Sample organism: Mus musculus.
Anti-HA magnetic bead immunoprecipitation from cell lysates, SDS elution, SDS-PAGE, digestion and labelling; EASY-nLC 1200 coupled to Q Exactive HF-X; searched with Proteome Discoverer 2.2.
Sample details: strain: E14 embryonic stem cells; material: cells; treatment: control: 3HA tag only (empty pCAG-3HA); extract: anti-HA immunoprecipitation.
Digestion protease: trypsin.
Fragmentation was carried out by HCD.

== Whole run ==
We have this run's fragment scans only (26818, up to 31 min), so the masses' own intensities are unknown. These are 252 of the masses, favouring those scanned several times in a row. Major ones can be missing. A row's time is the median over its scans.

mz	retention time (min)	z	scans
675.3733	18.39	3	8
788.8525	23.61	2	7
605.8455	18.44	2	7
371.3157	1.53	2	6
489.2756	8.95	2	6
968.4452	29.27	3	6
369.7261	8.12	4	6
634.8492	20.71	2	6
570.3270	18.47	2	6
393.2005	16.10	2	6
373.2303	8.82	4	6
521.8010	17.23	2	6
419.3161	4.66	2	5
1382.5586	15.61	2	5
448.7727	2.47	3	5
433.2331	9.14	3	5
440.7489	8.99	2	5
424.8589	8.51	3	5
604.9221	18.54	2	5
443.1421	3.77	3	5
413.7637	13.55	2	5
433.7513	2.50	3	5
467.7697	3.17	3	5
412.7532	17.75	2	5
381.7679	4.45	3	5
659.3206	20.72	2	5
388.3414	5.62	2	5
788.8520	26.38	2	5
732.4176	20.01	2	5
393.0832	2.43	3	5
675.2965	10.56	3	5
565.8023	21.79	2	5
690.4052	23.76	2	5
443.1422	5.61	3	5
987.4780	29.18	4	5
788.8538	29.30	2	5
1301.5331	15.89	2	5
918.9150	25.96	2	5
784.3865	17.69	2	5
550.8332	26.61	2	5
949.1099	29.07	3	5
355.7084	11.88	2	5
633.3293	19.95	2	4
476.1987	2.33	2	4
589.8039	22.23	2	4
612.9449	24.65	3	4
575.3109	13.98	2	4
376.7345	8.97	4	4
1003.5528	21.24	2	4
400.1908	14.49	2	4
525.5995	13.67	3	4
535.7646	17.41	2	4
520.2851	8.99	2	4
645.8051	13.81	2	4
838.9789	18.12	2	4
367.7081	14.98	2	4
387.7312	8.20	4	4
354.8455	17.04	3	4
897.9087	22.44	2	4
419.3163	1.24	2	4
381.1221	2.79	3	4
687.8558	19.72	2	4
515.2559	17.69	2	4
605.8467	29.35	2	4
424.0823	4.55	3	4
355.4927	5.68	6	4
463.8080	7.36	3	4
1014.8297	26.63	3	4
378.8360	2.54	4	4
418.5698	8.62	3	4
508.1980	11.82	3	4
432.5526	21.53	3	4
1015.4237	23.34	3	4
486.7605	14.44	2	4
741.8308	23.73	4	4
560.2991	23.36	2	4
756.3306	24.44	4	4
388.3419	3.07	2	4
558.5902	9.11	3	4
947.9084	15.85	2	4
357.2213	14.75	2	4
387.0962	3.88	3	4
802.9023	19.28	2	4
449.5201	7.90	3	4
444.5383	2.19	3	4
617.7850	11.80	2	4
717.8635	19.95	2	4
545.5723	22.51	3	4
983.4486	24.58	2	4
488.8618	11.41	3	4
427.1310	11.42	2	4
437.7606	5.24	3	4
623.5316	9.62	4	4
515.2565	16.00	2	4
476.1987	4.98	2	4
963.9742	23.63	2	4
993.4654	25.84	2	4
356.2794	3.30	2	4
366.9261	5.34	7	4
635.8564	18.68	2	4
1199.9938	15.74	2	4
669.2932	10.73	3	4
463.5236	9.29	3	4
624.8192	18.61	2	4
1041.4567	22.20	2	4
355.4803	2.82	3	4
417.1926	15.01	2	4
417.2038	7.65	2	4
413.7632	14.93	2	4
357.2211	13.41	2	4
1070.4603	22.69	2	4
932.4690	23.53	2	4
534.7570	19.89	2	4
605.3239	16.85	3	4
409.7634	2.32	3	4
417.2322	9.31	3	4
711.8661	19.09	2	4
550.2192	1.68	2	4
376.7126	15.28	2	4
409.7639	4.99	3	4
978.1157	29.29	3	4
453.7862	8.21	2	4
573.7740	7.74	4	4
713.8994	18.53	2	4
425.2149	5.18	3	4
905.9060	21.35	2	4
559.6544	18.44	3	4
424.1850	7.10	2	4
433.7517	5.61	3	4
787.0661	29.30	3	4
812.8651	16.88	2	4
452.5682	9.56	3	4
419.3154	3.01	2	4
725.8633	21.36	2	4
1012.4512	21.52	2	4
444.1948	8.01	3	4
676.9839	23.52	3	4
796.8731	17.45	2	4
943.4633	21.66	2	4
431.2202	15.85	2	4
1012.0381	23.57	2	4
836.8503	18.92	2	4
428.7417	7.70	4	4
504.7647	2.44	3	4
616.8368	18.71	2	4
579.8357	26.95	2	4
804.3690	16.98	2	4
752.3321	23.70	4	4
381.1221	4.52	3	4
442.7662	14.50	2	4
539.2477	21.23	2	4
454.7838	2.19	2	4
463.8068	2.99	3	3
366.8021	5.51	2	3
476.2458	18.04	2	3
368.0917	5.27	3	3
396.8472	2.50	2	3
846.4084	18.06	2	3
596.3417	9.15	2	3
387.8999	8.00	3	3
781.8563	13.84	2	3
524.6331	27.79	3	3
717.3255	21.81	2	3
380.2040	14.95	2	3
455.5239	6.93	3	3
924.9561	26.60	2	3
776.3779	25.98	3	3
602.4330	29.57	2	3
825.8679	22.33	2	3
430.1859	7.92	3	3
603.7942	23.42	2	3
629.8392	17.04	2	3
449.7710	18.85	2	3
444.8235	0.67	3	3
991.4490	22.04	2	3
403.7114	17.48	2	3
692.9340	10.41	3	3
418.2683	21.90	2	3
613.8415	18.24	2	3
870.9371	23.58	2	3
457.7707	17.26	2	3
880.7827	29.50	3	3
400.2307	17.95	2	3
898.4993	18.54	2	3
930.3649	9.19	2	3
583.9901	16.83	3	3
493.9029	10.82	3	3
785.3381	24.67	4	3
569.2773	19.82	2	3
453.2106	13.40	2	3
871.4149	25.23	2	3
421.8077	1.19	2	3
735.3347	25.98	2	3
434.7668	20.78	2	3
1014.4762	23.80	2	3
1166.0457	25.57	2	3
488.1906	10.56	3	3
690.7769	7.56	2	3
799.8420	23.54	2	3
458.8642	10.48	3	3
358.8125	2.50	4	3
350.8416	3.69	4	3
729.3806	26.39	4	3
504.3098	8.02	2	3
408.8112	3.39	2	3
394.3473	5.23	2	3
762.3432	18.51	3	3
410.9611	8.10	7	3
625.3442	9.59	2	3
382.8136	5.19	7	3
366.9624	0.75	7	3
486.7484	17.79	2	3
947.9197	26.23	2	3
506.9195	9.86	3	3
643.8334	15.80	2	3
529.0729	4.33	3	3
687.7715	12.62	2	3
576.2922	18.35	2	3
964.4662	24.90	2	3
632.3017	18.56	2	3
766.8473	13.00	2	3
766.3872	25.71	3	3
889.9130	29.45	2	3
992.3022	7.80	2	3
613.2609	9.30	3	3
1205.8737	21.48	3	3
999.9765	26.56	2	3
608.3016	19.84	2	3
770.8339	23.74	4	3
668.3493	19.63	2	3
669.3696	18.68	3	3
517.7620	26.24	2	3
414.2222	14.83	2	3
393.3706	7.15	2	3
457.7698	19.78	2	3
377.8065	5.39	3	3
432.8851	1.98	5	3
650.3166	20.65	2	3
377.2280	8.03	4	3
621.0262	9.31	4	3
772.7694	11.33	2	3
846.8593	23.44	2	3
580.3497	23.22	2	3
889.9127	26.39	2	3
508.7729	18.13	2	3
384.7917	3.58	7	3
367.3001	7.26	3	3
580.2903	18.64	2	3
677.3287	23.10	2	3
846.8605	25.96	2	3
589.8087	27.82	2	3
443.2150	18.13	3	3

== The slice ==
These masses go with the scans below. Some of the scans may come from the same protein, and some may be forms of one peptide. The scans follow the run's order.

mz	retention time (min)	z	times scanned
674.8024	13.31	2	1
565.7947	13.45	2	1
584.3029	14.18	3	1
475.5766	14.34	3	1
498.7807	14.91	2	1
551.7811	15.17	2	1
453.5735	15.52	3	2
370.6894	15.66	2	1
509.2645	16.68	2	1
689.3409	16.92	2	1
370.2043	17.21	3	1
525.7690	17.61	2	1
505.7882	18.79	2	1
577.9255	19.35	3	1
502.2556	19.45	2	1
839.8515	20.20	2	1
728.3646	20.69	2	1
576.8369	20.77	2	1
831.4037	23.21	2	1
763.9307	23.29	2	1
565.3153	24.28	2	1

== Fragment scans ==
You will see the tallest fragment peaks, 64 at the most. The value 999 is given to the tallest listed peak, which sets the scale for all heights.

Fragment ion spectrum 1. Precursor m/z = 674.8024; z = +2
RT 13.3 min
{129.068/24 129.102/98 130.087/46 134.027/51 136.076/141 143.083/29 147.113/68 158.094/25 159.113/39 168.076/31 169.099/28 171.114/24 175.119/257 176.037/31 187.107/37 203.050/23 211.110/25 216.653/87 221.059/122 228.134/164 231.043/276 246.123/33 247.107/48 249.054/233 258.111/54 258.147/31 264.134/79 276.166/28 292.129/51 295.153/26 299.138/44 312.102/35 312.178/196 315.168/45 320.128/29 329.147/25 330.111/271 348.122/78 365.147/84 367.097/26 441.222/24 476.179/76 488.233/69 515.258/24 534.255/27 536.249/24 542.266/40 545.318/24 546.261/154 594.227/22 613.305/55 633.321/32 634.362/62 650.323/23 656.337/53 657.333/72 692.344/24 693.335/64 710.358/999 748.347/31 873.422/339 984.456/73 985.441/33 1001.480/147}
Call: C[+58.0055]SVQYPATEHR (confidence 90%)
Source protein: Centrosomal protein of 55 kDa (Cep55, Q8BT07)
Peak identities:
{129.068/24 [none] 129.102/98 [none] 130.087/46 [none] 134.027/51 [a1] 136.076/141 [imm(Y)] 143.083/29 [none] 147.113/68 [none] 158.094/25 [y1-NH3] 159.113/39 [SV-CO internal] 168.076/31 [none] 169.099/28 [PA internal] 171.114/24 [none] 175.119/257 [y1] 176.037/31 [none] 187.107/37 [SV internal] 203.050/23 [none] 211.110/25 [none] 216.653/87 [none] 221.059/122 [a2] 228.134/164 [VQ internal] 231.043/276 [b2-H2O] 246.123/33 [none] 247.107/48 [none] 249.054/233 [b2] 258.111/54 [none] 258.147/31 [none] 264.134/79 [QY-CO internal] 276.166/28 [none] 292.129/51 [QY internal] 295.153/26 [y2-NH3] 299.138/44 [none] 312.102/35 [none] 312.178/196 [y2] 315.168/45 [SVQ internal] 320.128/29 [a3] 329.147/25 [none] 330.111/271 [b3-H2O] 348.122/78 [b3] 365.147/84 [none] 367.097/26 [none] 441.222/24 [y3] 476.179/76 [b4] 488.233/69 [none] 515.258/24 [none] 534.255/27 [none] 536.249/24 [PATEH internal] 542.266/40 [y4] 545.318/24 [none] 546.261/154 [none] 594.227/22 [none] 613.305/55 [y5] 633.321/32 [none] 634.362/62 [none] 650.323/23 [none] 656.337/53 [none] 657.333/72 [none] 692.344/24 [y6-H2O] 693.335/64 [y6-NH3] 710.358/999 [y6] 748.347/31 [none] 873.422/339 [y7] 984.456/73 [y8-NH3] 985.441/33 [none] 1001.480/147 [y8]}

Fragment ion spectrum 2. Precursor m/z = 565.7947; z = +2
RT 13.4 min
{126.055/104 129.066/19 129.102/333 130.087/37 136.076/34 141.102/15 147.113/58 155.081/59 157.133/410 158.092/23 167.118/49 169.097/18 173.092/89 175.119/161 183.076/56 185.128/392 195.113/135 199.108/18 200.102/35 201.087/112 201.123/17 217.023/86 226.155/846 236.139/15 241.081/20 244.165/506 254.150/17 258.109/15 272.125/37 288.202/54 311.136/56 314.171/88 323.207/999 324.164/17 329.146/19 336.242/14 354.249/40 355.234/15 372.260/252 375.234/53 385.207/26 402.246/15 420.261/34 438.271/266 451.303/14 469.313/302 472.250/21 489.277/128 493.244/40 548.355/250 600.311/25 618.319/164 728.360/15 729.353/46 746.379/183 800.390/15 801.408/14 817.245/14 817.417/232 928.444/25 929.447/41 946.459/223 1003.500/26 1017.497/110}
Call: LAEAQENSLR (confidence 99%)
Source protein: Centrobin (Cntrob, Q8CB62)
Peak identities:
{126.055/104 [none] 129.066/19 [none] 129.102/333 [none] 130.087/37 [none] 136.076/34 [none] 141.102/15 [none] 147.113/58 [none] 155.081/59 [none] 157.133/410 [a2] 158.092/23 [y1-NH3] 167.118/49 [b2-H2O] 169.097/18 [none] 173.092/89 [none] 175.119/161 [y1] 183.076/56 [none] 185.128/392 [b2] 195.113/135 [none] 199.108/18 [none] 200.102/35 [none] 201.087/112 [none] 201.123/17 [none] 217.023/86 [none] 226.155/846 [none] 236.139/15 [none] 241.081/20 [none] 244.165/506 [none] 254.150/17 [none] 258.109/15 [none] 272.125/37 [AEA internal] 288.202/54 [y2] 311.136/56 [EAQ-H2O internal] 314.171/88 [b3] 323.207/999 [none] 324.164/17 [none] 329.146/19 [EAQ internal] 336.242/14 [none] 354.249/40 [none] 355.234/15 [none] 372.260/252 [none] 375.234/53 [y3] 385.207/26 [b4] 402.246/15 [none] 420.261/34 [none] 438.271/266 [none] 451.303/14 [none] 469.313/302 [none] 472.250/21 [y4-NH3] 489.277/128 [y4] 493.244/40 [none] 548.355/250 [none] 600.311/25 [y5-H2O] 618.319/164 [y5] 728.360/15 [none] 729.353/46 [y6-NH3] 746.379/183 [y6] 800.390/15 [y7-NH3] 801.408/14 [none] 817.245/14 [none] 817.417/232 [y7] 928.444/25 [y8-H2O] 929.447/41 [none] 946.459/223 [y8] 1003.500/26 [none] 1017.497/110 [y9]}

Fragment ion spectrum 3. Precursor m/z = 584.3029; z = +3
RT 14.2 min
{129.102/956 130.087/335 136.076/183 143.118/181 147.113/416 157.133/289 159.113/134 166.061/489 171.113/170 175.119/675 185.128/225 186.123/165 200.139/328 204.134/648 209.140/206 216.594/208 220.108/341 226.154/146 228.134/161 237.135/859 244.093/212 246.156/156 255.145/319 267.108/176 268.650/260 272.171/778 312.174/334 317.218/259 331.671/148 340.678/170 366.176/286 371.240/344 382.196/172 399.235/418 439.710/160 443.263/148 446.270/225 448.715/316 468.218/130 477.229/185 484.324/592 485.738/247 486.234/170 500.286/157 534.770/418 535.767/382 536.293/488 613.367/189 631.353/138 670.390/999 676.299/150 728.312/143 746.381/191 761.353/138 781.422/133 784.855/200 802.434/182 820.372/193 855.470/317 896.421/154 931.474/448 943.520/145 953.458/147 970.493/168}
Call: RLEHSGTDGQGELVPR (confidence 99%)
Source protein: Centrobin (Cntrob, Q8CB62)
Peak identities:
{129.102/956 [none] 130.087/335 [none] 136.076/183 [none] 143.118/181 [none] 147.113/416 [none] 157.133/289 [none] 159.113/134 [none] 166.061/489 [none] 171.113/170 [none] 175.119/675 [y1] 185.128/225 [none] 186.123/165 [y3++] 200.139/328 [none] 204.134/648 [none] 209.140/206 [none] 216.594/208 [none] 220.108/341 [none] 226.154/146 [none] 228.134/161 [none] 237.135/859 [none] 244.093/212 [none] 246.156/156 [none] 255.145/319 [y2-NH3] 267.108/176 [none] 268.650/260 [b4++] 272.171/778 [y2] 312.174/334 [none] 317.218/259 [none] 331.671/148 [b6-H2O++] 340.678/170 [b6++] 366.176/286 [none] 371.240/344 [y3] 382.196/172 [b7-H2O++] 399.235/418 [b3] 439.710/160 [b8-H2O++] 443.263/148 [none] 446.270/225 [none] 448.715/316 [b8++] 468.218/130 [b9-H2O++] 477.229/185 [b9++] 484.324/592 [y4] 485.738/247 [none] 486.234/170 [none] 500.286/157 [none] 534.770/418 [none] 535.767/382 [none] 536.293/488 [b4] 613.367/189 [y5] 631.353/138 [none] 670.390/999 [y6] 676.299/150 [none] 728.312/143 [none] 746.381/191 [none] 761.353/138 [none] 781.422/133 [y7-NH3] 784.855/200 [none] 802.434/182 [none] 820.372/193 [none] 855.470/317 [y8] 896.421/154 [b8] 931.474/448 [none] 943.520/145 [none] 953.458/147 [none] 970.493/168 [y9]}

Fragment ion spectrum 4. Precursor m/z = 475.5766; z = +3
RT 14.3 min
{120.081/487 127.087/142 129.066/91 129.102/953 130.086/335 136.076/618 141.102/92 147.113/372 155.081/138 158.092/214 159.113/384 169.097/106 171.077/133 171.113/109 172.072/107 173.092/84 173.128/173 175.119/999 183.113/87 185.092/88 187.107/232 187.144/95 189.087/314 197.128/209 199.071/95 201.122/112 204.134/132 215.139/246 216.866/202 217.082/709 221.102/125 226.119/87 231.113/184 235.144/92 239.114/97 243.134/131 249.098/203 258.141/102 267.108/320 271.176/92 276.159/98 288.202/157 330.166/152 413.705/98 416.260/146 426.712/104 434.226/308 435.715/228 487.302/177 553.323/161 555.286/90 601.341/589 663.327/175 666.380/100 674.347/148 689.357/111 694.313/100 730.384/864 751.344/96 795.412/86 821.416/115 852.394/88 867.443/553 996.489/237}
Call: VSELEHENAQLR (confidence 99%)
Source protein: Centrosomal protein of 78 kDa (Cep78, Q6IRU7)
Peak identities:
{120.081/487 [none] 127.087/142 [none] 129.066/91 [none] 129.102/953 [none] 130.086/335 [none] 136.076/618 [none] 141.102/92 [none] 147.113/372 [none] 155.081/138 [none] 158.092/214 [y1-NH3] 159.113/384 [a2] 169.097/106 [b2-H2O] 171.077/133 [none] 171.113/109 [none] 172.072/107 [none] 173.092/84 [none] 173.128/173 [none] 175.119/999 [y1] 183.113/87 [none] 185.092/88 [none] 187.107/232 [b2] 187.144/95 [none] 189.087/314 [none] 197.128/209 [none] 199.071/95 [none] 201.122/112 [none] 204.134/132 [none] 215.139/246 [none] 216.866/202 [none] 217.082/709 [none] 221.102/125 [none] 226.119/87 [none] 231.113/184 [none] 235.144/92 [none] 239.114/97 [none] 243.134/131 [none] 249.098/203 [none] 258.141/102 [none] 267.108/320 [none] 271.176/92 [y2-NH3] 276.159/98 [none] 288.202/157 [y2] 330.166/152 [SEL internal] 413.705/98 [none] 416.260/146 [y3] 426.712/104 [none] 434.226/308 [y7++] 435.715/228 [none] 487.302/177 [y4] 553.323/161 [none] 555.286/90 [y9++] 601.341/589 [y5] 663.327/175 [y11++] 666.380/100 [none] 674.347/148 [none] 689.357/111 [none] 694.313/100 [none] 730.384/864 [y6] 751.344/96 [none] 795.412/86 [none] 821.416/115 [none] 852.394/88 [none] 867.443/553 [y7] 996.489/237 [y8]}

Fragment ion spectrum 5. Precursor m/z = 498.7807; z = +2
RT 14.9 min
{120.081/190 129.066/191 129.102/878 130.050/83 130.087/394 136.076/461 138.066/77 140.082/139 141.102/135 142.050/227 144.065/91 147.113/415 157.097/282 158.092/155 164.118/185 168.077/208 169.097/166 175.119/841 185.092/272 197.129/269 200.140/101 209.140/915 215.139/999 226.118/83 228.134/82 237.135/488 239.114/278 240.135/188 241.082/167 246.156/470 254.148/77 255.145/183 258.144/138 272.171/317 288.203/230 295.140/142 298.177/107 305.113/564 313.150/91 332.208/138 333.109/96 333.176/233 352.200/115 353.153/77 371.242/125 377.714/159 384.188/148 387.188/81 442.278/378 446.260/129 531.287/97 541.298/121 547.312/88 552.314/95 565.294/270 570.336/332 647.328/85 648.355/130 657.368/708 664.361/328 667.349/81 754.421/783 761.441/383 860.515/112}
Call: EIPSQAVPR (confidence 90%)
Source protein: Centrobin (Cntrob, Q8CB62)
Peak identities:
{120.081/190 [none] 129.066/191 [none] 129.102/878 [none] 130.050/83 [none] 130.087/394 [none] 136.076/461 [none] 138.066/77 [none] 140.082/139 [none] 141.102/135 [none] 142.050/227 [none] 144.065/91 [none] 147.113/415 [none] 157.097/282 [none] 158.092/155 [y1-NH3] 164.118/185 [none] 168.077/208 [none] 169.097/166 [none] 175.119/841 [y1] 185.092/272 [none] 197.129/269 [none] 200.140/101 [none] 209.140/915 [none] 215.139/999 [a2] 226.118/83 [none] 228.134/82 [none] 237.135/488 [none] 239.114/278 [none] 240.135/188 [none] 241.082/167 [none] 246.156/470 [none] 254.148/77 [none] 255.145/183 [y2-NH3] 258.144/138 [none] 272.171/317 [y2] 288.203/230 [none] 295.140/142 [PSQ-H2O internal] 298.177/107 [IPS internal] 305.113/564 [none] 313.150/91 [PSQ internal] 332.208/138 [none] 333.109/96 [none] 333.176/233 [none] 352.200/115 [none] 353.153/77 [none] 371.242/125 [y3] 377.714/159 [y7++] 384.188/148 [PSQA internal] 387.188/81 [none] 442.278/378 [y4] 446.260/129 [none] 531.287/97 [none] 541.298/121 [none] 547.312/88 [none] 552.314/95 [none] 565.294/270 [none] 570.336/332 [y5] 647.328/85 [none] 648.355/130 [none] 657.368/708 [y6] 664.361/328 [none] 667.349/81 [none] 754.421/783 [y7] 761.441/383 [none] 860.515/112 [none]}

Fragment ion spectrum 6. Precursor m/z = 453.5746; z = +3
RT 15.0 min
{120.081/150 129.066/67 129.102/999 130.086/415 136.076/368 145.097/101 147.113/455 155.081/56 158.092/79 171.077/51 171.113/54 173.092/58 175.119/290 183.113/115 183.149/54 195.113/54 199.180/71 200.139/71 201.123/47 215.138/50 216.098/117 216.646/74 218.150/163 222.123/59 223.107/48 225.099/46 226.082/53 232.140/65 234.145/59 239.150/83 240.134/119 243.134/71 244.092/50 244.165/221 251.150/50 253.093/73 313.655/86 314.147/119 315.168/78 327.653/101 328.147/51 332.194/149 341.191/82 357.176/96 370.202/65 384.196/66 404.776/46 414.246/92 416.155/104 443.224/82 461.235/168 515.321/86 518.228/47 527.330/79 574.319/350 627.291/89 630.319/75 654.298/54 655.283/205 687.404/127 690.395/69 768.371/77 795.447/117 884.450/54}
Call: QKYDHLLENAK (confidence 99%)
Source protein: Centrosomal protein of 55 kDa (Cep55, Q8BT07)
Peak identities:
{120.081/150 [b2-H2O++] 129.066/67 [none] 129.102/999 [y1-H2O] 130.086/415 [y1-NH3] 136.076/368 [imm(Y)] 145.097/101 [none] 147.113/455 [y1] 155.081/56 [none] 158.092/79 [none] 171.077/51 [none] 171.113/54 [none] 173.092/58 [none] 175.119/290 [none] 183.113/115 [none] 183.149/54 [none] 195.113/54 [none] 199.180/71 [none] 200.139/71 [y2-H2O] 201.123/47 [y2-NH3] 215.138/50 [LE-CO internal] 216.098/117 [EN-CO internal] 216.646/74 [none] 218.150/163 [y2] 222.123/59 [none] 223.107/48 [none] 225.099/46 [DH-CO internal] 226.082/53 [EN-H2O internal] 232.140/65 [none] 234.145/59 [none] 239.150/83 [b2-H2O] 240.134/119 [b2-NH3] 243.134/71 [LE internal] 244.092/50 [EN internal] 244.165/221 [none] 251.150/50 [HL internal] 253.093/73 [DH internal] 313.655/86 [none] 314.147/119 [none] 315.168/78 [y3-NH3] 327.653/101 [b5-H2O++] 328.147/51 [b5-NH3++] 332.194/149 [y3] 341.191/82 [none] 357.176/96 [LEN internal] 370.202/65 [none] 384.196/66 [b6-H2O++] 404.776/46 [none] 414.246/92 [none] 416.155/104 [YDH internal] 443.224/82 [y4-H2O] 461.235/168 [y4] 515.321/86 [none] 518.228/47 [b4-NH3] 527.330/79 [none] 574.319/350 [y5] 627.291/89 [none] 630.319/75 [none] 654.298/54 [b5-H2O] 655.283/205 [b5-NH3] 687.404/127 [y6] 690.395/69 [none] 768.371/77 [b6-NH3] 795.447/117 [none] 884.450/54 [none]}

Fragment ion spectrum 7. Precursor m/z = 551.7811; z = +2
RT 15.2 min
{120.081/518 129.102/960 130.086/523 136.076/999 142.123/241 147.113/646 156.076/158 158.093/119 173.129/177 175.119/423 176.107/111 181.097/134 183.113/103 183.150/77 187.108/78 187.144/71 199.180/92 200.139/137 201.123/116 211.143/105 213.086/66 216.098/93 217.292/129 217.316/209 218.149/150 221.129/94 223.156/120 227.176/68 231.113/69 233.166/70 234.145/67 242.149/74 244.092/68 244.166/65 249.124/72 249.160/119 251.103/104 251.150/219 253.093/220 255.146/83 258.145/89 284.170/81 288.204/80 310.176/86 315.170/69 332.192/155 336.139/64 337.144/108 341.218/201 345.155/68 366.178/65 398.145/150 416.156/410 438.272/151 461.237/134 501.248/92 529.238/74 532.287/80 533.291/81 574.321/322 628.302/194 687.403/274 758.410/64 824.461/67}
Compared with scan 6, the neutral mass is about 256.15 Da lighter. Recurring here: that scan's y1, y2, y3, y4, y5 and y6.
Call: YDHLLENAK (confidence 99%)
Source protein: Centrosomal protein of 55 kDa (Cep55, Q8BT07)
Peak identities:
{120.081/518 [none] 129.102/960 [y1-H2O] 130.086/523 [y1-NH3] 136.076/999 [imm(Y)] 142.123/241 [none] 147.113/646 [y1] 156.076/158 [none] 158.093/119 [none] 173.129/177 [none] 175.119/423 [none] 176.107/111 [none] 181.097/134 [none] 183.113/103 [none] 183.150/77 [none] 187.108/78 [none] 187.144/71 [none] 199.180/92 [none] 200.139/137 [y2-H2O] 201.123/116 [y2-NH3] 211.143/105 [none] 213.086/66 [none] 216.098/93 [none] 217.292/129 [none] 217.316/209 [none] 218.149/150 [y2] 221.129/94 [none] 223.156/120 [none] 227.176/68 [none] 231.113/69 [none] 233.166/70 [none] 234.145/67 [none] 242.149/74 [none] 244.092/68 [none] 244.166/65 [none] 249.124/72 [none] 249.160/119 [none] 251.103/104 [a2] 251.150/219 [none] 253.093/220 [none] 255.146/83 [none] 258.145/89 [none] 284.170/81 [none] 288.204/80 [none] 310.176/86 [none] 315.170/69 [none] 332.192/155 [y3] 336.139/64 [none] 337.144/108 [none] 341.218/201 [none] 345.155/68 [none] 366.178/65 [DHL internal] 398.145/150 [b3-H2O] 416.156/410 [b3] 438.272/151 [none] 461.237/134 [y4] 501.248/92 [a4] 529.238/74 [b4] 532.287/80 [none] 533.291/81 [none] 574.321/322 [y5] 628.302/194 [none] 687.403/274 [y6] 758.410/64 [none] 824.461/67 [y7]}

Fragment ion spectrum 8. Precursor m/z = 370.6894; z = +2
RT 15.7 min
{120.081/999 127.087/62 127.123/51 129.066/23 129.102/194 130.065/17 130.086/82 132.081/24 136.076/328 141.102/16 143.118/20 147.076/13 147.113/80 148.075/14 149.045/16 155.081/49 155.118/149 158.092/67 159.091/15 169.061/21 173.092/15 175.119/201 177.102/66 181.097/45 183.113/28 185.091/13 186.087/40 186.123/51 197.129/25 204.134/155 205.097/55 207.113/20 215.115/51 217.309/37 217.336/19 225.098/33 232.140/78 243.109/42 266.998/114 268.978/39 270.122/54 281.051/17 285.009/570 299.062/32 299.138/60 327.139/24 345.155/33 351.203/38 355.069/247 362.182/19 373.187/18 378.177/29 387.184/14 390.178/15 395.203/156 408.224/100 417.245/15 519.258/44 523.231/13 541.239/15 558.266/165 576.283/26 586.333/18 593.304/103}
Call: FGQGFGK (confidence 99%)
Source protein: STING ER exit protein (Steep1, Q8VDP2)
Peak identities:
{120.081/999 [imm(F)] 127.087/62 [none] 127.123/51 [none] 129.066/23 [none] 129.102/194 [y1-H2O] 130.065/17 [none] 130.086/82 [y1-NH3] 132.081/24 [none] 136.076/328 [none] 141.102/16 [none] 143.118/20 [none] 147.076/13 [none] 147.113/80 [y1] 148.075/14 [none] 149.045/16 [none] 155.081/49 [none] 155.118/149 [none] 158.092/67 [none] 159.091/15 [none] 169.061/21 [none] 173.092/15 [none] 175.119/201 [none] 177.102/66 [a2] 181.097/45 [none] 183.113/28 [none] 185.091/13 [none] 186.087/40 [none] 186.123/51 [y2-H2O] 197.129/25 [none] 204.134/155 [y2] 205.097/55 [b2] 207.113/20 [none] 215.115/51 [none] 217.309/37 [none] 217.336/19 [none] 225.098/33 [none] 232.140/78 [none] 243.109/42 [GQG internal] 266.998/114 [none] 268.978/39 [none] 270.122/54 [none] 281.051/17 [none] 285.009/570 [none] 299.062/32 [none] 299.138/60 [none] 327.139/24 [none] 345.155/33 [none] 351.203/38 [y3] 355.069/247 [none] 362.182/19 [a4] 373.187/18 [none] 378.177/29 [none] 387.184/14 [none] 390.178/15 [b4] 395.203/156 [none] 408.224/100 [y4] 417.245/15 [none] 519.258/44 [y5-NH3] 523.231/13 [none] 541.239/15 [none] 558.266/165 [none] 576.283/26 [y6-NH3] 586.333/18 [none] 593.304/103 [y6]}

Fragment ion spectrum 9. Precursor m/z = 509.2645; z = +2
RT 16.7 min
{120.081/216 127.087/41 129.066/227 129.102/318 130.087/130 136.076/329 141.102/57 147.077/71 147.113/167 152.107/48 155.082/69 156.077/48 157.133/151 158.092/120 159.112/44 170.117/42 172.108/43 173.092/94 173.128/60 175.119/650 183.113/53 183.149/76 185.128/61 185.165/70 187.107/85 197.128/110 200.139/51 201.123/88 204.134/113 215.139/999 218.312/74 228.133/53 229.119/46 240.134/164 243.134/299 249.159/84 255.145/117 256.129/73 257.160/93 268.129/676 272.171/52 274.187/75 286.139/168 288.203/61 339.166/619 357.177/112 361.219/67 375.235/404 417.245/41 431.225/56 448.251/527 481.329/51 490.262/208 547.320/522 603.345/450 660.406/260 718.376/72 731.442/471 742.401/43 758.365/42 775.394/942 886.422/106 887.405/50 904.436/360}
Call: LEGDLDTVR (confidence 99%)
Source protein: Centrobin (Cntrob, Q8CB62)
Peak identities:
{120.081/216 [none] 127.087/41 [none] 129.066/227 [none] 129.102/318 [none] 130.087/130 [none] 136.076/329 [none] 141.102/57 [none] 147.077/71 [none] 147.113/167 [none] 152.107/48 [none] 155.082/69 [none] 156.077/48 [none] 157.133/151 [none] 158.092/120 [y1-NH3] 159.112/44 [none] 170.117/42 [none] 172.108/43 [none] 173.092/94 [none] 173.128/60 [TV-CO internal] 175.119/650 [y1] 183.113/53 [TV-H2O internal] 183.149/76 [none] 185.128/61 [none] 185.165/70 [none] 187.107/85 [none] 197.128/110 [none] 200.139/51 [none] 201.123/88 [TV internal] 204.134/113 [none] 215.139/999 [a2] 218.312/74 [none] 228.133/53 [none] 229.119/46 [DL internal] 240.134/164 [none] 243.134/299 [b2] 249.159/84 [none] 255.145/117 [none] 256.129/73 [none] 257.160/93 [y2-NH3] 268.129/676 [none] 272.171/52 [none] 274.187/75 [y2] 286.139/168 [GDL internal] 288.203/61 [none] 339.166/619 [none] 357.177/112 [none] 361.219/67 [none] 375.235/404 [y3] 417.245/41 [none] 431.225/56 [none] 448.251/527 [none] 481.329/51 [none] 490.262/208 [y4] 547.320/522 [none] 603.345/450 [y5] 660.406/260 [none] 718.376/72 [y6] 731.442/471 [none] 742.401/43 [none] 758.365/42 [y7-NH3] 775.394/942 [y7] 886.422/106 [y8-H2O] 887.405/50 [y8-NH3] 904.436/360 [y8]}

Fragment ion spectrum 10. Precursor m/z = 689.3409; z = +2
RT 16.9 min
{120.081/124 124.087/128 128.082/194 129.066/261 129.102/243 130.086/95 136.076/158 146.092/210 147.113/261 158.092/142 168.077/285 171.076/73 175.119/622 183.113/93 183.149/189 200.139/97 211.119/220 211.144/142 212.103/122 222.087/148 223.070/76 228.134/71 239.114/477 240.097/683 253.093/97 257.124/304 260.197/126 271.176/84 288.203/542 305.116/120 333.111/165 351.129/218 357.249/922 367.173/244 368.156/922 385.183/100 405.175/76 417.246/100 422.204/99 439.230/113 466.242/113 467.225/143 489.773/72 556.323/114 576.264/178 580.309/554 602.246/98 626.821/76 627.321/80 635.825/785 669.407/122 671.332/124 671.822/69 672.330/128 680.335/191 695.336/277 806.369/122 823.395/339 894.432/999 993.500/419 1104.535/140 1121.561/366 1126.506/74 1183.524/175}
Call: QQQVAQDYELR (confidence 99%)
Source protein: Centrobin (Cntrob, Q8CB62)
Peak identities:
{120.081/124 [none] 124.087/128 [none] 128.082/194 [none] 129.066/261 [none] 129.102/243 [none] 130.086/95 [none] 136.076/158 [imm(Y)] 146.092/210 [none] 147.113/261 [none] 158.092/142 [y1-NH3] 168.077/285 [none] 171.076/73 [none] 175.119/622 [y1] 183.113/93 [none] 183.149/189 [none] 200.139/97 [QV-CO internal] 211.119/220 [none] 211.144/142 [none] 212.103/122 [none] 222.087/148 [none] 223.070/76 [none] 228.134/71 [QV internal] 239.114/477 [b2-H2O] 240.097/683 [b2-NH3] 253.093/97 [none] 257.124/304 [b2] 260.197/126 [none] 271.176/84 [y2-NH3] 288.203/542 [y2] 305.116/120 [none] 333.111/165 [none] 351.129/218 [none] 357.249/922 [none] 367.173/244 [b3-H2O] 368.156/922 [b3-NH3] 385.183/100 [b3] 405.175/76 [none] 417.246/100 [y3] 422.204/99 [none] 439.230/113 [none] 466.242/113 [b4-H2O] 467.225/143 [b4-NH3] 489.773/72 [none] 556.323/114 [none] 576.264/178 [none] 580.309/554 [y4] 602.246/98 [none] 626.821/76 [none] 627.321/80 [none] 635.825/785 [none] 669.407/122 [none] 671.332/124 [none] 671.822/69 [none] 672.330/128 [none] 680.335/191 [p-H2O++] 695.336/277 [y5] 806.369/122 [y6-NH3] 823.395/339 [y6] 894.432/999 [y7] 993.500/419 [y8] 1104.535/140 [y9-NH3] 1121.561/366 [y9] 1126.506/74 [none] 1183.524/175 [none]}

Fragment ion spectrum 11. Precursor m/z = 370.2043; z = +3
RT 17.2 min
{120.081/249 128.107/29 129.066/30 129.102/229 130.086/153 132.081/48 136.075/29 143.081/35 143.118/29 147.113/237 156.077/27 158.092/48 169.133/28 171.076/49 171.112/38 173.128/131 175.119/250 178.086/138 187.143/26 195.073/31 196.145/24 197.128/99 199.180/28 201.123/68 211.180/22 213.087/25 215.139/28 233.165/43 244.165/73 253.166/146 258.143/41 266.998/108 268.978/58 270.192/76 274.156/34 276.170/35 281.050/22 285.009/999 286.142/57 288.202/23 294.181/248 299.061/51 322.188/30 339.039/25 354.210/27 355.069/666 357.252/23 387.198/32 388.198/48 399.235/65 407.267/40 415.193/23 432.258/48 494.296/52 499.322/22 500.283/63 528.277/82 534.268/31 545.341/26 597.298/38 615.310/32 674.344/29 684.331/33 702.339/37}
Call: LREESSIFK (confidence 99%)
Source protein: Centrosomal protein of 55 kDa (Cep55, Q8BT07)
Peak identities:
{120.081/249 [imm(F)] 128.107/29 [none] 129.066/30 [none] 129.102/229 [y1-H2O] 130.086/153 [y1-NH3] 132.081/48 [none] 136.075/29 [none] 143.081/35 [none] 143.118/29 [none] 147.113/237 [y1] 156.077/27 [none] 158.092/48 [none] 169.133/28 [none] 171.076/49 [none] 171.112/38 [none] 173.128/131 [none] 175.119/250 [none] 178.086/138 [none] 187.143/26 [none] 195.073/31 [none] 196.145/24 [none] 197.128/99 [none] 199.180/28 [none] 201.123/68 [none] 211.180/22 [none] 213.087/25 [none] 215.139/28 [none] 233.165/43 [none] 244.165/73 [none] 253.166/146 [b2-NH3] 258.143/41 [none] 266.998/108 [none] 268.978/58 [none] 270.192/76 [b2] 274.156/34 [none] 276.170/35 [y2-H2O] 281.050/22 [none] 285.009/999 [none] 286.142/57 [none] 288.202/23 [none] 294.181/248 [y2] 299.061/51 [none] 322.188/30 [none] 339.039/25 [none] 354.210/27 [none] 355.069/666 [none] 357.252/23 [none] 387.198/32 [none] 388.198/48 [none] 399.235/65 [b3] 407.267/40 [y3] 415.193/23 [REE internal] 432.258/48 [none] 494.296/52 [y4] 499.322/22 [none] 500.283/63 [a4] 528.277/82 [b4] 534.268/31 [none] 545.341/26 [none] 597.298/38 [b5-H2O] 615.310/32 [b5] 674.344/29 [a6] 684.331/33 [b6-H2O] 702.339/37 [b6]}

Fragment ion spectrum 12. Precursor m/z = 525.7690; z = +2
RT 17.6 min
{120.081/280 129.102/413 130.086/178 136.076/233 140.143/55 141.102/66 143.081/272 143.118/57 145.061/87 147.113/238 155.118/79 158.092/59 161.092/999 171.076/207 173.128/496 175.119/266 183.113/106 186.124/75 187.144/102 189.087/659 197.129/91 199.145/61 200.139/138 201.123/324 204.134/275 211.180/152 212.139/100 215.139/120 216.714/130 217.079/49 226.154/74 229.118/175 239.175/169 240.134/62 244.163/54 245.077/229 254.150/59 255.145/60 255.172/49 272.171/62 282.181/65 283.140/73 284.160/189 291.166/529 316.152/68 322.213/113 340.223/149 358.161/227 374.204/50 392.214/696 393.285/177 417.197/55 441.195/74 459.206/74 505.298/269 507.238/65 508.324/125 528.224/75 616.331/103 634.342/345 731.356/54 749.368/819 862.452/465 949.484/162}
Call: TSLDEITSGK (confidence 99%)
Source protein: Centrosomal protein of 55 kDa (Cep55, Q8BT07)
Peak identities:
{120.081/280 [none] 129.102/413 [y1-H2O] 130.086/178 [y1-NH3] 136.076/233 [none] 140.143/55 [none] 141.102/66 [none] 143.081/272 [none] 143.118/57 [none] 145.061/87 [SG internal] 147.113/238 [y1] 155.118/79 [none] 158.092/59 [none] 161.092/999 [a2] 171.076/207 [b2-H2O] 173.128/496 [SL-CO internal] 175.119/266 [none] 183.113/106 [SL-H2O internal] 186.124/75 [y2-H2O] 187.144/102 [IT-CO internal] 189.087/659 [b2] 197.129/91 [IT-H2O internal] 199.145/61 [none] 200.139/138 [none] 201.123/324 [SL internal] 204.134/275 [y2] 211.180/152 [none] 212.139/100 [none] 215.139/120 [IT internal] 216.714/130 [none] 217.079/49 [none] 226.154/74 [none] 229.118/175 [LD internal] 239.175/169 [none] 240.134/62 [none] 244.163/54 [none] 245.077/229 [DE internal] 254.150/59 [none] 255.145/60 [none] 255.172/49 [none] 272.171/62 [none] 282.181/65 [none] 283.140/73 [none] 284.160/189 [b3-H2O] 291.166/529 [y3] 316.152/68 [SLD internal] 322.213/113 [none] 340.223/149 [none] 358.161/227 [LDE internal] 374.204/50 [y4-H2O] 392.214/696 [y4] 393.285/177 [none] 417.197/55 [b4] 441.195/74 [none] 459.206/74 [DEIT internal] 505.298/269 [y5] 507.238/65 [none] 508.324/125 [none] 528.224/75 [none] 616.331/103 [y6-H2O] 634.342/345 [y6] 731.356/54 [y7-H2O] 749.368/819 [y7] 862.452/465 [y8] 949.484/162 [y9]}

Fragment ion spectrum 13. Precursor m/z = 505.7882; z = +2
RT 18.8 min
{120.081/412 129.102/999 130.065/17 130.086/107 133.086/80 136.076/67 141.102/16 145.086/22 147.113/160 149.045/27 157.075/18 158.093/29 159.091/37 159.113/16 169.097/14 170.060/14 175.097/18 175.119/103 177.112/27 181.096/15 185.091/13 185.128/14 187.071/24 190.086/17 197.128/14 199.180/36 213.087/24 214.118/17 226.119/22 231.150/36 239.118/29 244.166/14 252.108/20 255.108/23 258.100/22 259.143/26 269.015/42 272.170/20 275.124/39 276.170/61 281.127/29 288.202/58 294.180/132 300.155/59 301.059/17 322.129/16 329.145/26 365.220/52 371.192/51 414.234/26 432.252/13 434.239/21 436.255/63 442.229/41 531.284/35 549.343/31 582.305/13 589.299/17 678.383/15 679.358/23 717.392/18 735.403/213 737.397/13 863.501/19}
Call: FKGEIAAFK (confidence 99%)
Source protein: Centrosomal protein of 55 kDa (Cep55, Q8BT07)
Peak identities:
{120.081/412 [imm(F)] 129.102/999 [y1-H2O] 130.065/17 [none] 130.086/107 [y1-NH3] 133.086/80 [none] 136.076/67 [none] 141.102/16 [none] 145.086/22 [none] 147.113/160 [y1] 149.045/27 [none] 157.075/18 [none] 158.093/29 [none] 159.091/37 [none] 159.113/16 [none] 169.097/14 [none] 170.060/14 [none] 175.097/18 [none] 175.119/103 [none] 177.112/27 [none] 181.096/15 [none] 185.091/13 [none] 185.128/14 [none] 187.071/24 [none] 190.086/17 [none] 197.128/14 [none] 199.180/36 [none] 213.087/24 [none] 214.118/17 [none] 226.119/22 [none] 231.150/36 [none] 239.118/29 [none] 244.166/14 [none] 252.108/20 [none] 255.108/23 [none] 258.100/22 [none] 259.143/26 [b2-NH3] 269.015/42 [none] 272.170/20 [none] 275.124/39 [none] 276.170/61 [b2] 281.127/29 [none] 288.202/58 [none] 294.180/132 [y2] 300.155/59 [GEI internal] 301.059/17 [none] 322.129/16 [none] 329.145/26 [none] 365.220/52 [y3] 371.192/51 [GEIA internal] 414.234/26 [none] 432.252/13 [y8++] 434.239/21 [none] 436.255/63 [y4] 442.229/41 [none] 531.284/35 [none] 549.343/31 [y5] 582.305/13 [none] 589.299/17 [none] 678.383/15 [y6] 679.358/23 [none] 717.392/18 [b7] 735.403/213 [y7] 737.397/13 [none] 863.501/19 [y8]}

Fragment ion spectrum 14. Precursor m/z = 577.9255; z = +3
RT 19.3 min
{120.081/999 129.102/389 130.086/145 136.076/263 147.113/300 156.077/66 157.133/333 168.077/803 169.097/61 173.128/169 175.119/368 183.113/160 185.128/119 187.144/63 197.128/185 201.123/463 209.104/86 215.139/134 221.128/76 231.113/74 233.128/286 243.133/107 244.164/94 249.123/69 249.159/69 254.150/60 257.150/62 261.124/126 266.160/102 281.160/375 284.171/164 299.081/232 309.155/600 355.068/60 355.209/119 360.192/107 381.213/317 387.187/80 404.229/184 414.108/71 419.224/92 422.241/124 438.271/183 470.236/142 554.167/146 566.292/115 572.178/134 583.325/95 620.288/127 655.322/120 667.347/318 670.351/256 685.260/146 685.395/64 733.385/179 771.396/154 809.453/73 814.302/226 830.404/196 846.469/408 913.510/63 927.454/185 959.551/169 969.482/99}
Call: C[+58.0055]HDGTLEFTSIDAHK (confidence 90%)
Source protein: Serine/threonine-protein kinase VRK1 (Vrk1, Q80X41)
Peak identities:
{120.081/999 [imm(F)] 129.102/389 [y1-H2O] 130.086/145 [y1-NH3] 136.076/263 [none] 147.113/300 [y1] 156.077/66 [none] 157.133/333 [none] 168.077/803 [none] 169.097/61 [none] 173.128/169 [none] 175.119/368 [none] 183.113/160 [none] 185.128/119 [none] 187.144/63 [none] 197.128/185 [none] 201.123/463 [none] 209.104/86 [none] 215.139/134 [none] 221.128/76 [none] 231.113/74 [none] 233.128/286 [none] 243.133/107 [none] 244.164/94 [none] 249.123/69 [none] 249.159/69 [none] 254.150/60 [none] 257.150/62 [none] 261.124/126 [none] 266.160/102 [y2-H2O] 281.160/375 [none] 284.171/164 [y2] 299.081/232 [b2] 309.155/600 [none] 355.068/60 [none] 355.209/119 [y3] 360.192/107 [none] 381.213/317 [none] 387.187/80 [DGTL internal] 404.229/184 [none] 414.108/71 [b3] 419.224/92 [none] 422.241/124 [none] 438.271/183 [none] 470.236/142 [y4] 554.167/146 [b5-H2O] 566.292/115 [y5-NH3] 572.178/134 [b5] 583.325/95 [y5] 620.288/127 [none] 655.322/120 [none] 667.347/318 [none] 670.351/256 [y6] 685.260/146 [b6] 685.395/64 [none] 733.385/179 [none] 771.396/154 [y7] 809.453/73 [none] 814.302/226 [b7] 830.404/196 [none] 846.469/408 [none] 913.510/63 [none] 927.454/185 [none] 959.551/169 [none] 969.482/99 [none]}

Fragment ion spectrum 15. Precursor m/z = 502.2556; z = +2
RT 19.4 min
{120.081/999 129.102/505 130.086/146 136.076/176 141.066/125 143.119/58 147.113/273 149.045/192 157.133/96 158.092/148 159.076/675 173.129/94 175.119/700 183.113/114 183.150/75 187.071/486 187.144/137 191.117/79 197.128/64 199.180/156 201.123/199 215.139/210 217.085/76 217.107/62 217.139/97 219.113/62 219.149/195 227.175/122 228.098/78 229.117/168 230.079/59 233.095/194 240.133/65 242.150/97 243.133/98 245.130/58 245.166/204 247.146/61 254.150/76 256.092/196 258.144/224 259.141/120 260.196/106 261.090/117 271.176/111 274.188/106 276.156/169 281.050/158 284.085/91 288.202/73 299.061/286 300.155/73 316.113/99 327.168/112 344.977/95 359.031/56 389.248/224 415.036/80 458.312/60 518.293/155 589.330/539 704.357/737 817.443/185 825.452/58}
Call: DALDAELTR (confidence 99%)
Source protein: Centrobin (Cntrob, Q8CB62)
Peak identities:
{120.081/999 [none] 129.102/505 [none] 130.086/146 [none] 136.076/176 [none] 141.066/125 [none] 143.119/58 [none] 147.113/273 [none] 149.045/192 [none] 157.133/96 [none] 158.092/148 [y1-NH3] 159.076/675 [a2] 173.129/94 [none] 175.119/700 [y1] 183.113/114 [none] 183.150/75 [none] 187.071/486 [b2] 187.144/137 [none] 191.117/79 [none] 197.128/64 [none] 199.180/156 [none] 201.123/199 [none] 215.139/210 [none] 217.085/76 [none] 217.107/62 [none] 217.139/97 [none] 219.113/62 [none] 219.149/195 [none] 227.175/122 [none] 228.098/78 [none] 229.117/168 [none] 230.079/59 [none] 233.095/194 [none] 240.133/65 [none] 242.150/97 [none] 243.133/98 [none] 245.130/58 [none] 245.166/204 [none] 247.146/61 [none] 254.150/76 [none] 256.092/196 [none] 258.144/224 [none] 259.141/120 [y2-NH3] 260.196/106 [none] 261.090/117 [none] 271.176/111 [none] 274.188/106 [none] 276.156/169 [none] 281.050/158 [none] 284.085/91 [none] 288.202/73 [none] 299.061/286 [none] 300.155/73 [b3] 316.113/99 [DAE internal] 327.168/112 [none] 344.977/95 [none] 359.031/56 [none] 389.248/224 [y3] 415.036/80 [none] 458.312/60 [none] 518.293/155 [y4] 589.330/539 [y5] 704.357/737 [y6] 817.443/185 [y7] 825.452/58 [none]}

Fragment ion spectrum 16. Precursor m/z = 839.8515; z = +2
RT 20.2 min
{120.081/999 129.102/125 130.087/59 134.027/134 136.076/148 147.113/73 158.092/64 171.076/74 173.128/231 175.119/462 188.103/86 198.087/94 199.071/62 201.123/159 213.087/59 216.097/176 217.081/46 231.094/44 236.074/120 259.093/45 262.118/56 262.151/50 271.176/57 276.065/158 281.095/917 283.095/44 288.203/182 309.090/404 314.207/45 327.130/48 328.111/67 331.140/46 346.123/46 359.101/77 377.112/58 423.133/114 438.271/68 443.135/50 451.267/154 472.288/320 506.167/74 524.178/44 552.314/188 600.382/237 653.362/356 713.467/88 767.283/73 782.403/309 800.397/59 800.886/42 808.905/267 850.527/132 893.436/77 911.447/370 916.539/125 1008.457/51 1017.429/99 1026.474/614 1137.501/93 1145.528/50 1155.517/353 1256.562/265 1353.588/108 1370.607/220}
Call: FC[+58.0055]NTEDEETTYLR (confidence 90%)
Source protein: STING ER exit protein (Steep1, Q8VDP2)
Peak identities:
{120.081/999 [imm(F)] 129.102/125 [none] 130.087/59 [none] 134.027/134 [none] 136.076/148 [imm(Y)] 147.113/73 [none] 158.092/64 [y1-NH3] 171.076/74 [none] 173.128/231 [none] 175.119/462 [y1] 188.103/86 [NT-CO internal] 198.087/94 [NT-H2O internal] 199.071/62 [none] 201.123/159 [none] 213.087/59 [none] 216.097/176 [NT internal] 217.081/46 [none] 231.094/44 [none] 236.074/120 [none] 259.093/45 [EE internal] 262.118/56 [none] 262.151/50 [none] 271.176/57 [y2-NH3] 276.065/158 [C[+58.0055]N internal] 281.095/917 [a2] 283.095/44 [none] 288.203/182 [y2] 309.090/404 [b2] 314.207/45 [none] 327.130/48 [none] 328.111/67 [TED-H2O internal] 331.140/46 [none] 346.123/46 [TED internal] 359.101/77 [C[+58.0055]NT-H2O internal] 377.112/58 [C[+58.0055]NT internal] 423.133/114 [b3] 438.271/68 [none] 443.135/50 [none] 451.267/154 [y3] 472.288/320 [none] 506.167/74 [b4-H2O] 524.178/44 [b4] 552.314/188 [y4] 600.382/237 [none] 653.362/356 [y5] 713.467/88 [none] 767.283/73 [none] 782.403/309 [y6] 800.397/59 [none] 800.886/42 [none] 808.905/267 [none] 850.527/132 [none] 893.436/77 [y7-H2O] 911.447/370 [y7] 916.539/125 [none] 1008.457/51 [y8-H2O] 1017.429/99 [none] 1026.474/614 [y8] 1137.501/93 [y9-H2O] 1145.528/50 [none] 1155.517/353 [y9] 1256.562/265 [y10] 1353.588/108 [y11-NH3] 1370.607/220 [y11]}

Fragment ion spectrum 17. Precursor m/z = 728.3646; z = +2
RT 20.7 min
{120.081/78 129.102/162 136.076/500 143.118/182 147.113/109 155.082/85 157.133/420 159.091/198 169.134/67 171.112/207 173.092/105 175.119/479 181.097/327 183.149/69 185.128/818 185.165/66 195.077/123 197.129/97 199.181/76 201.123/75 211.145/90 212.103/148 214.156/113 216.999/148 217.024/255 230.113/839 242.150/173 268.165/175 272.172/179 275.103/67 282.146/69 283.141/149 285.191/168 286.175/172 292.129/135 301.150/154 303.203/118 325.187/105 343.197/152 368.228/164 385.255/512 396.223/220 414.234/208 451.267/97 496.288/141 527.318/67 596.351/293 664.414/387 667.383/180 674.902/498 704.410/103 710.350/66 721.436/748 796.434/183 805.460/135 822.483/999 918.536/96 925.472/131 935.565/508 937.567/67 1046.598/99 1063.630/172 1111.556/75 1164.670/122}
Call: AVSSWEEAPQVPR (confidence 99%)
Source protein: Centrobin (Cntrob, Q8CB62)
Peak identities:
{120.081/78 [none] 129.102/162 [none] 136.076/500 [none] 143.118/182 [a2] 147.113/109 [none] 155.082/85 [none] 157.133/420 [none] 159.091/198 [imm(W)] 169.134/67 [none] 171.112/207 [b2] 173.092/105 [none] 175.119/479 [y1] 181.097/327 [none] 183.149/69 [none] 185.128/818 [none] 185.165/66 [none] 195.077/123 [none] 197.129/97 [none] 199.181/76 [none] 201.123/75 [none] 211.145/90 [none] 212.103/148 [none] 214.156/113 [none] 216.999/148 [none] 217.024/255 [none] 230.113/839 [none] 242.150/173 [none] 268.165/175 [none] 272.172/179 [y2] 275.103/67 [none] 282.146/69 [none] 283.141/149 [none] 285.191/168 [none] 286.175/172 [none] 292.129/135 [none] 301.150/154 [none] 303.203/118 [none] 325.187/105 [none] 343.197/152 [none] 368.228/164 [none] 385.255/512 [none] 396.223/220 [none] 414.234/208 [none] 451.267/97 [none] 496.288/141 [none] 527.318/67 [none] 596.351/293 [y5] 664.414/387 [none] 667.383/180 [y6] 674.902/498 [none] 704.410/103 [none] 710.350/66 [none] 721.436/748 [none] 796.434/183 [y7] 805.460/135 [none] 822.483/999 [none] 918.536/96 [none] 925.472/131 [y8] 935.565/508 [none] 937.567/67 [none] 1046.598/99 [none] 1063.630/172 [none] 1111.556/75 [y9] 1164.670/122 [none]}

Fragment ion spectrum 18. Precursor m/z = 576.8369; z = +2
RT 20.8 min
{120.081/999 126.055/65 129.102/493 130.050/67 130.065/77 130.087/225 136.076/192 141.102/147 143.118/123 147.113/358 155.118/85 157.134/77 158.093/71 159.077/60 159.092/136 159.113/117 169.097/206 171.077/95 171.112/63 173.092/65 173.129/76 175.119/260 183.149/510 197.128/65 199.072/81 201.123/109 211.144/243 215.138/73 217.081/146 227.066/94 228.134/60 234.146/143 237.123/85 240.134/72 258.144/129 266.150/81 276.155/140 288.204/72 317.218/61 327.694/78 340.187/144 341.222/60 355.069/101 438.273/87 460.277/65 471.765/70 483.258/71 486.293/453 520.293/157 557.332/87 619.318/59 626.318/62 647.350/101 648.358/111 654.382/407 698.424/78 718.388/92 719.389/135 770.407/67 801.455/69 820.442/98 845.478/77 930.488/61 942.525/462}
Call: LPPASQLEGLK (confidence 99%)
Source protein: Centrobin (Cntrob, Q8CB62)
Peak identities:
{120.081/999 [none] 126.055/65 [none] 129.102/493 [y1-H2O] 130.050/67 [none] 130.065/77 [none] 130.087/225 [y1-NH3] 136.076/192 [none] 141.102/147 [none] 143.118/123 [none] 147.113/358 [y1] 155.118/85 [none] 157.134/77 [none] 158.093/71 [none] 159.077/60 [none] 159.092/136 [none] 159.113/117 [none] 169.097/206 [none] 171.077/95 [none] 171.112/63 [none] 173.092/65 [none] 173.129/76 [none] 175.119/260 [none] 183.149/510 [a2] 197.128/65 [none] 199.072/81 [none] 201.123/109 [none] 211.144/243 [b2] 215.138/73 [none] 217.081/146 [none] 227.066/94 [none] 228.134/60 [none] 234.146/143 [none] 237.123/85 [none] 240.134/72 [none] 258.144/129 [none] 266.150/81 [PPA internal] 276.155/140 [none] 288.204/72 [none] 317.218/61 [y3] 327.694/78 [none] 340.187/144 [none] 341.222/60 [none] 355.069/101 [none] 438.273/87 [none] 460.277/65 [none] 471.765/70 [y9++] 483.258/71 [none] 486.293/453 [none] 520.293/157 [y10++] 557.332/87 [none] 619.318/59 [none] 626.318/62 [PASQLE internal] 647.350/101 [none] 648.358/111 [none] 654.382/407 [none] 698.424/78 [none] 718.388/92 [none] 719.389/135 [none] 770.407/67 [none] 801.455/69 [none] 820.442/98 [none] 845.478/77 [y8] 930.488/61 [none] 942.525/462 [y9]}

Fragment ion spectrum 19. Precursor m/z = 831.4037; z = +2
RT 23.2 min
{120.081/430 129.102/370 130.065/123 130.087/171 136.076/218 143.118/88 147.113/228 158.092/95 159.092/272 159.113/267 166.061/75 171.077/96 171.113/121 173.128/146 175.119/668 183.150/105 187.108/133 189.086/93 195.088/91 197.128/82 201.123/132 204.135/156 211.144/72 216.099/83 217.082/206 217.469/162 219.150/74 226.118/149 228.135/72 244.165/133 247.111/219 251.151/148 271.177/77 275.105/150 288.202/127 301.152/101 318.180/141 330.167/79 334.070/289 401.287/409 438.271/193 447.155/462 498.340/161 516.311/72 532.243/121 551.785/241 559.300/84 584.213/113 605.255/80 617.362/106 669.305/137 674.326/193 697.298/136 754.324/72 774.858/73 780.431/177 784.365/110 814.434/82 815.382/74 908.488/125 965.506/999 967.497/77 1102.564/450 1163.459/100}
Call: IC[+58.0055]GDIHGQYTDLLR (confidence 90%)
Source protein: Serine/threonine-protein phosphatase PP1-beta catalytic subunit (Ppp1cb, P62141)
Peak identities:
{120.081/430 [none] 129.102/370 [none] 130.065/123 [none] 130.087/171 [none] 136.076/218 [imm(Y)] 143.118/88 [none] 147.113/228 [none] 158.092/95 [y1-NH3] 159.092/272 [none] 159.113/267 [none] 166.061/75 [none] 171.077/96 [none] 171.113/121 [none] 173.128/146 [none] 175.119/668 [y1] 183.150/105 [none] 187.108/133 [none] 189.086/93 [TD-CO internal] 195.088/91 [HG internal] 197.128/82 [none] 201.123/132 [none] 204.135/156 [none] 211.144/72 [none] 216.099/83 [none] 217.082/206 [TD internal] 217.469/162 [none] 219.150/74 [none] 226.118/149 [none] 228.135/72 [none] 244.165/133 [none] 247.111/219 [a2] 251.151/148 [IH internal] 271.177/77 [y2-NH3] 275.105/150 [b2] 288.202/127 [y2] 301.152/101 [none] 318.180/141 [none] 330.167/79 [TDL internal] 334.070/289 [C[+58.0055]GD internal] 401.287/409 [y3] 438.271/193 [none] 447.155/462 [b4] 498.340/161 [none] 516.311/72 [y4] 532.243/121 [none] 551.785/241 [y9++] 559.300/84 [none] 584.213/113 [none] 605.255/80 [none] 617.362/106 [y5] 669.305/137 [a6] 674.326/193 [none] 697.298/136 [b6] 754.324/72 [b7] 774.858/73 [y13++] 780.431/177 [y6] 784.365/110 [none] 814.434/82 [none] 815.382/74 [none] 908.488/125 [y7] 965.506/999 [y8] 967.497/77 [none] 1102.564/450 [y9] 1163.459/100 [none]}

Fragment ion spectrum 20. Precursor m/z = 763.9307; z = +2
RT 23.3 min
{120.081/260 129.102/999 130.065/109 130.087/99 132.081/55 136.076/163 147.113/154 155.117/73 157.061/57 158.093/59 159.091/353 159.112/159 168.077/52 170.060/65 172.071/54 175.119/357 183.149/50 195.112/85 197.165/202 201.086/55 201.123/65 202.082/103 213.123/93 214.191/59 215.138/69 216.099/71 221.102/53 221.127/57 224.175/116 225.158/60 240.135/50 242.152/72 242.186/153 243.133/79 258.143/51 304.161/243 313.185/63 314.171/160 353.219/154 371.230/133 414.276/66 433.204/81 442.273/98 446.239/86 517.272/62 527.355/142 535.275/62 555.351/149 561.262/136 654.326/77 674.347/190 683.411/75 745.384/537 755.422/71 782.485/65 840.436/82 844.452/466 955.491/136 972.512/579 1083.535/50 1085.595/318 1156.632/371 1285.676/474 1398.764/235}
Call: KLEALQVALQEER (confidence 99%)
Source protein: Centrobin (Cntrob, Q8CB62)
Peak identities:
{120.081/260 [none] 129.102/999 [none] 130.065/109 [none] 130.087/99 [none] 132.081/55 [none] 136.076/163 [none] 147.113/154 [none] 155.117/73 [none] 157.061/57 [none] 158.093/59 [y1-NH3] 159.091/353 [none] 159.112/159 [none] 168.077/52 [none] 170.060/65 [none] 172.071/54 [none] 175.119/357 [y1] 183.149/50 [none] 195.112/85 [none] 197.165/202 [none] 201.086/55 [EA internal] 201.123/65 [none] 202.082/103 [none] 213.123/93 [none] 214.191/59 [a2] 215.138/69 [LE-CO internal] 216.099/71 [none] 221.102/53 [none] 221.127/57 [none] 224.175/116 [b2-H2O] 225.158/60 [b2-NH3] 240.135/50 [none] 242.152/72 [LQ internal] 242.186/153 [b2] 243.133/79 [LE internal] 258.143/51 [none] 304.161/243 [y2] 313.185/63 [ALQ internal] 314.171/160 [LEA internal] 353.219/154 [b3-H2O] 371.230/133 [b3] 414.276/66 [none] 433.204/81 [y3] 442.273/98 [none] 446.239/86 [none] 517.272/62 [none] 527.355/142 [a5] 535.275/62 [none] 555.351/149 [b5] 561.262/136 [y4] 654.326/77 [none] 674.347/190 [y5] 683.411/75 [b6] 745.384/537 [y6] 755.422/71 [p-NH3++] 782.485/65 [b7] 840.436/82 [none] 844.452/466 [y7] 955.491/136 [y8-NH3] 972.512/579 [y8] 1083.535/50 [none] 1085.595/318 [y9] 1156.632/371 [y10] 1285.676/474 [y11] 1398.764/235 [y12]}

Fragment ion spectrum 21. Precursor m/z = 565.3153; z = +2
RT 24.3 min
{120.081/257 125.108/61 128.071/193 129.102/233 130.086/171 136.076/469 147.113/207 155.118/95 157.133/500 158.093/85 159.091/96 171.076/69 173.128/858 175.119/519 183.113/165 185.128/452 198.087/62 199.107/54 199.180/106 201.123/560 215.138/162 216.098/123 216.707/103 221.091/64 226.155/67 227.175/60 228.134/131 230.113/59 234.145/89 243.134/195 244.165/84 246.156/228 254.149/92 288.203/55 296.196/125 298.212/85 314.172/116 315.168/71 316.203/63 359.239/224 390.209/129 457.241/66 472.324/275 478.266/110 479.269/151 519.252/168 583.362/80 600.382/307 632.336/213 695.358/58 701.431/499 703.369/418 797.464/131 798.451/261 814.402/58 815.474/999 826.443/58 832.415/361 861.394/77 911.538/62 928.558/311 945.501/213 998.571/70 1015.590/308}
Call: ALLEALETNR (confidence 99%)
Source protein: Centrosomal protein of 78 kDa (Cep78, Q6IRU7)
Peak identities:
{120.081/257 [none] 125.108/61 [none] 128.071/193 [none] 129.102/233 [none] 130.086/171 [none] 136.076/469 [none] 147.113/207 [none] 155.118/95 [none] 157.133/500 [a2] 158.093/85 [y1-NH3] 159.091/96 [none] 171.076/69 [none] 173.128/858 [none] 175.119/519 [y1] 183.113/165 [none] 185.128/452 [b2] 198.087/62 [none] 199.107/54 [none] 199.180/106 [none] 201.123/560 [none] 215.138/162 [none] 216.098/123 [none] 216.707/103 [none] 221.091/64 [none] 226.155/67 [none] 227.175/60 [none] 228.134/131 [none] 230.113/59 [none] 234.145/89 [none] 243.134/195 [none] 244.165/84 [none] 246.156/228 [none] 254.149/92 [none] 288.203/55 [none] 296.196/125 [none] 298.212/85 [b3] 314.172/116 [LEA internal] 315.168/71 [none] 316.203/63 [none] 359.239/224 [none] 390.209/129 [y3] 457.241/66 [none] 472.324/275 [none] 478.266/110 [none] 479.269/151 [none] 519.252/168 [y4] 583.362/80 [none] 600.382/307 [none] 632.336/213 [y5] 695.358/58 [none] 701.431/499 [none] 703.369/418 [y6] 797.464/131 [none] 798.451/261 [none] 814.402/58 [y7-H2O] 815.474/999 [none] 826.443/58 [none] 832.415/361 [y7] 861.394/77 [none] 911.538/62 [none] 928.558/311 [none] 945.501/213 [y8] 998.571/70 [none] 1015.590/308 [none]}

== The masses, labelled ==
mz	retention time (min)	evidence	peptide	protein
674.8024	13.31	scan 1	C[+58.0055]SVQYPATEHR	Cep55
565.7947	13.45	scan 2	LAEAQENSLR	Cntrob
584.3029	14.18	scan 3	RLEHSGTDGQGELVPR	Cntrob
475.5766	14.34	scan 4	VSELEHENAQLR	Cep78
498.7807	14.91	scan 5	EIPSQAVPR	Cntrob
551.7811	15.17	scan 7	YDHLLENAK	Cep55
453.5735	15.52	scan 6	QKYDHLLENAK	Cep55
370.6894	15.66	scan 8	FGQGFGK	Steep1
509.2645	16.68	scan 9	LEGDLDTVR	Cntrob
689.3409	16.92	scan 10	QQQVAQDYELR	Cntrob
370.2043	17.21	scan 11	LREESSIFK	Cep55
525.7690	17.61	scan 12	TSLDEITSGK	Cep55
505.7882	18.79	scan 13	FKGEIAAFK	Cep55
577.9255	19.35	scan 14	C[+58.0055]HDGTLEFTSIDAHK	Vrk1
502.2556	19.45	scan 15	DALDAELTR	Cntrob
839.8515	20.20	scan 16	FC[+58.0055]NTEDEETTYLR	Steep1
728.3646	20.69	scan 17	AVSSWEEAPQVPR	Cntrob
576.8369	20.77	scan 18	LPPASQLEGLK	Cntrob
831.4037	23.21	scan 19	IC[+58.0055]GDIHGQYTDLLR	Ppp1cb
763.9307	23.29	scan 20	KLEALQVALQEER	Cntrob
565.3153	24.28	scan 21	ALLEALETNR	Cep78

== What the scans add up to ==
- Scans 1, 6, 7, 11, 12 and 13: 6 peptides of Centrosomal protein of 55 kDa (Cep55, Q8BT07). These scans cover residues 30-48, 234-244, 306-314 and 441-451 of its 462 residues.
- Scans 2, 3, 5, 9, 10, 15, 17, 18 and 20: 9 peptides of Centrobin (Cntrob, Q8CB62). These scans cover residues 183-191, 342-354, 410-418, 458-467, 509-519, 692-702, 732-744, 819-834 and 848-856 of its 887 residues.
- Scans 4 and 21: 2 peptides of Centrosomal protein of 78 kDa (Cep78, Q6IRU7). These scans cover residues 280-289 and 489-500 of its 790 residues.
- Scans 8 and 16: 2 peptides of STING ER exit protein (Steep1, Q8VDP2). These scans cover residues 68-80 and 122-128 of its 222 residues.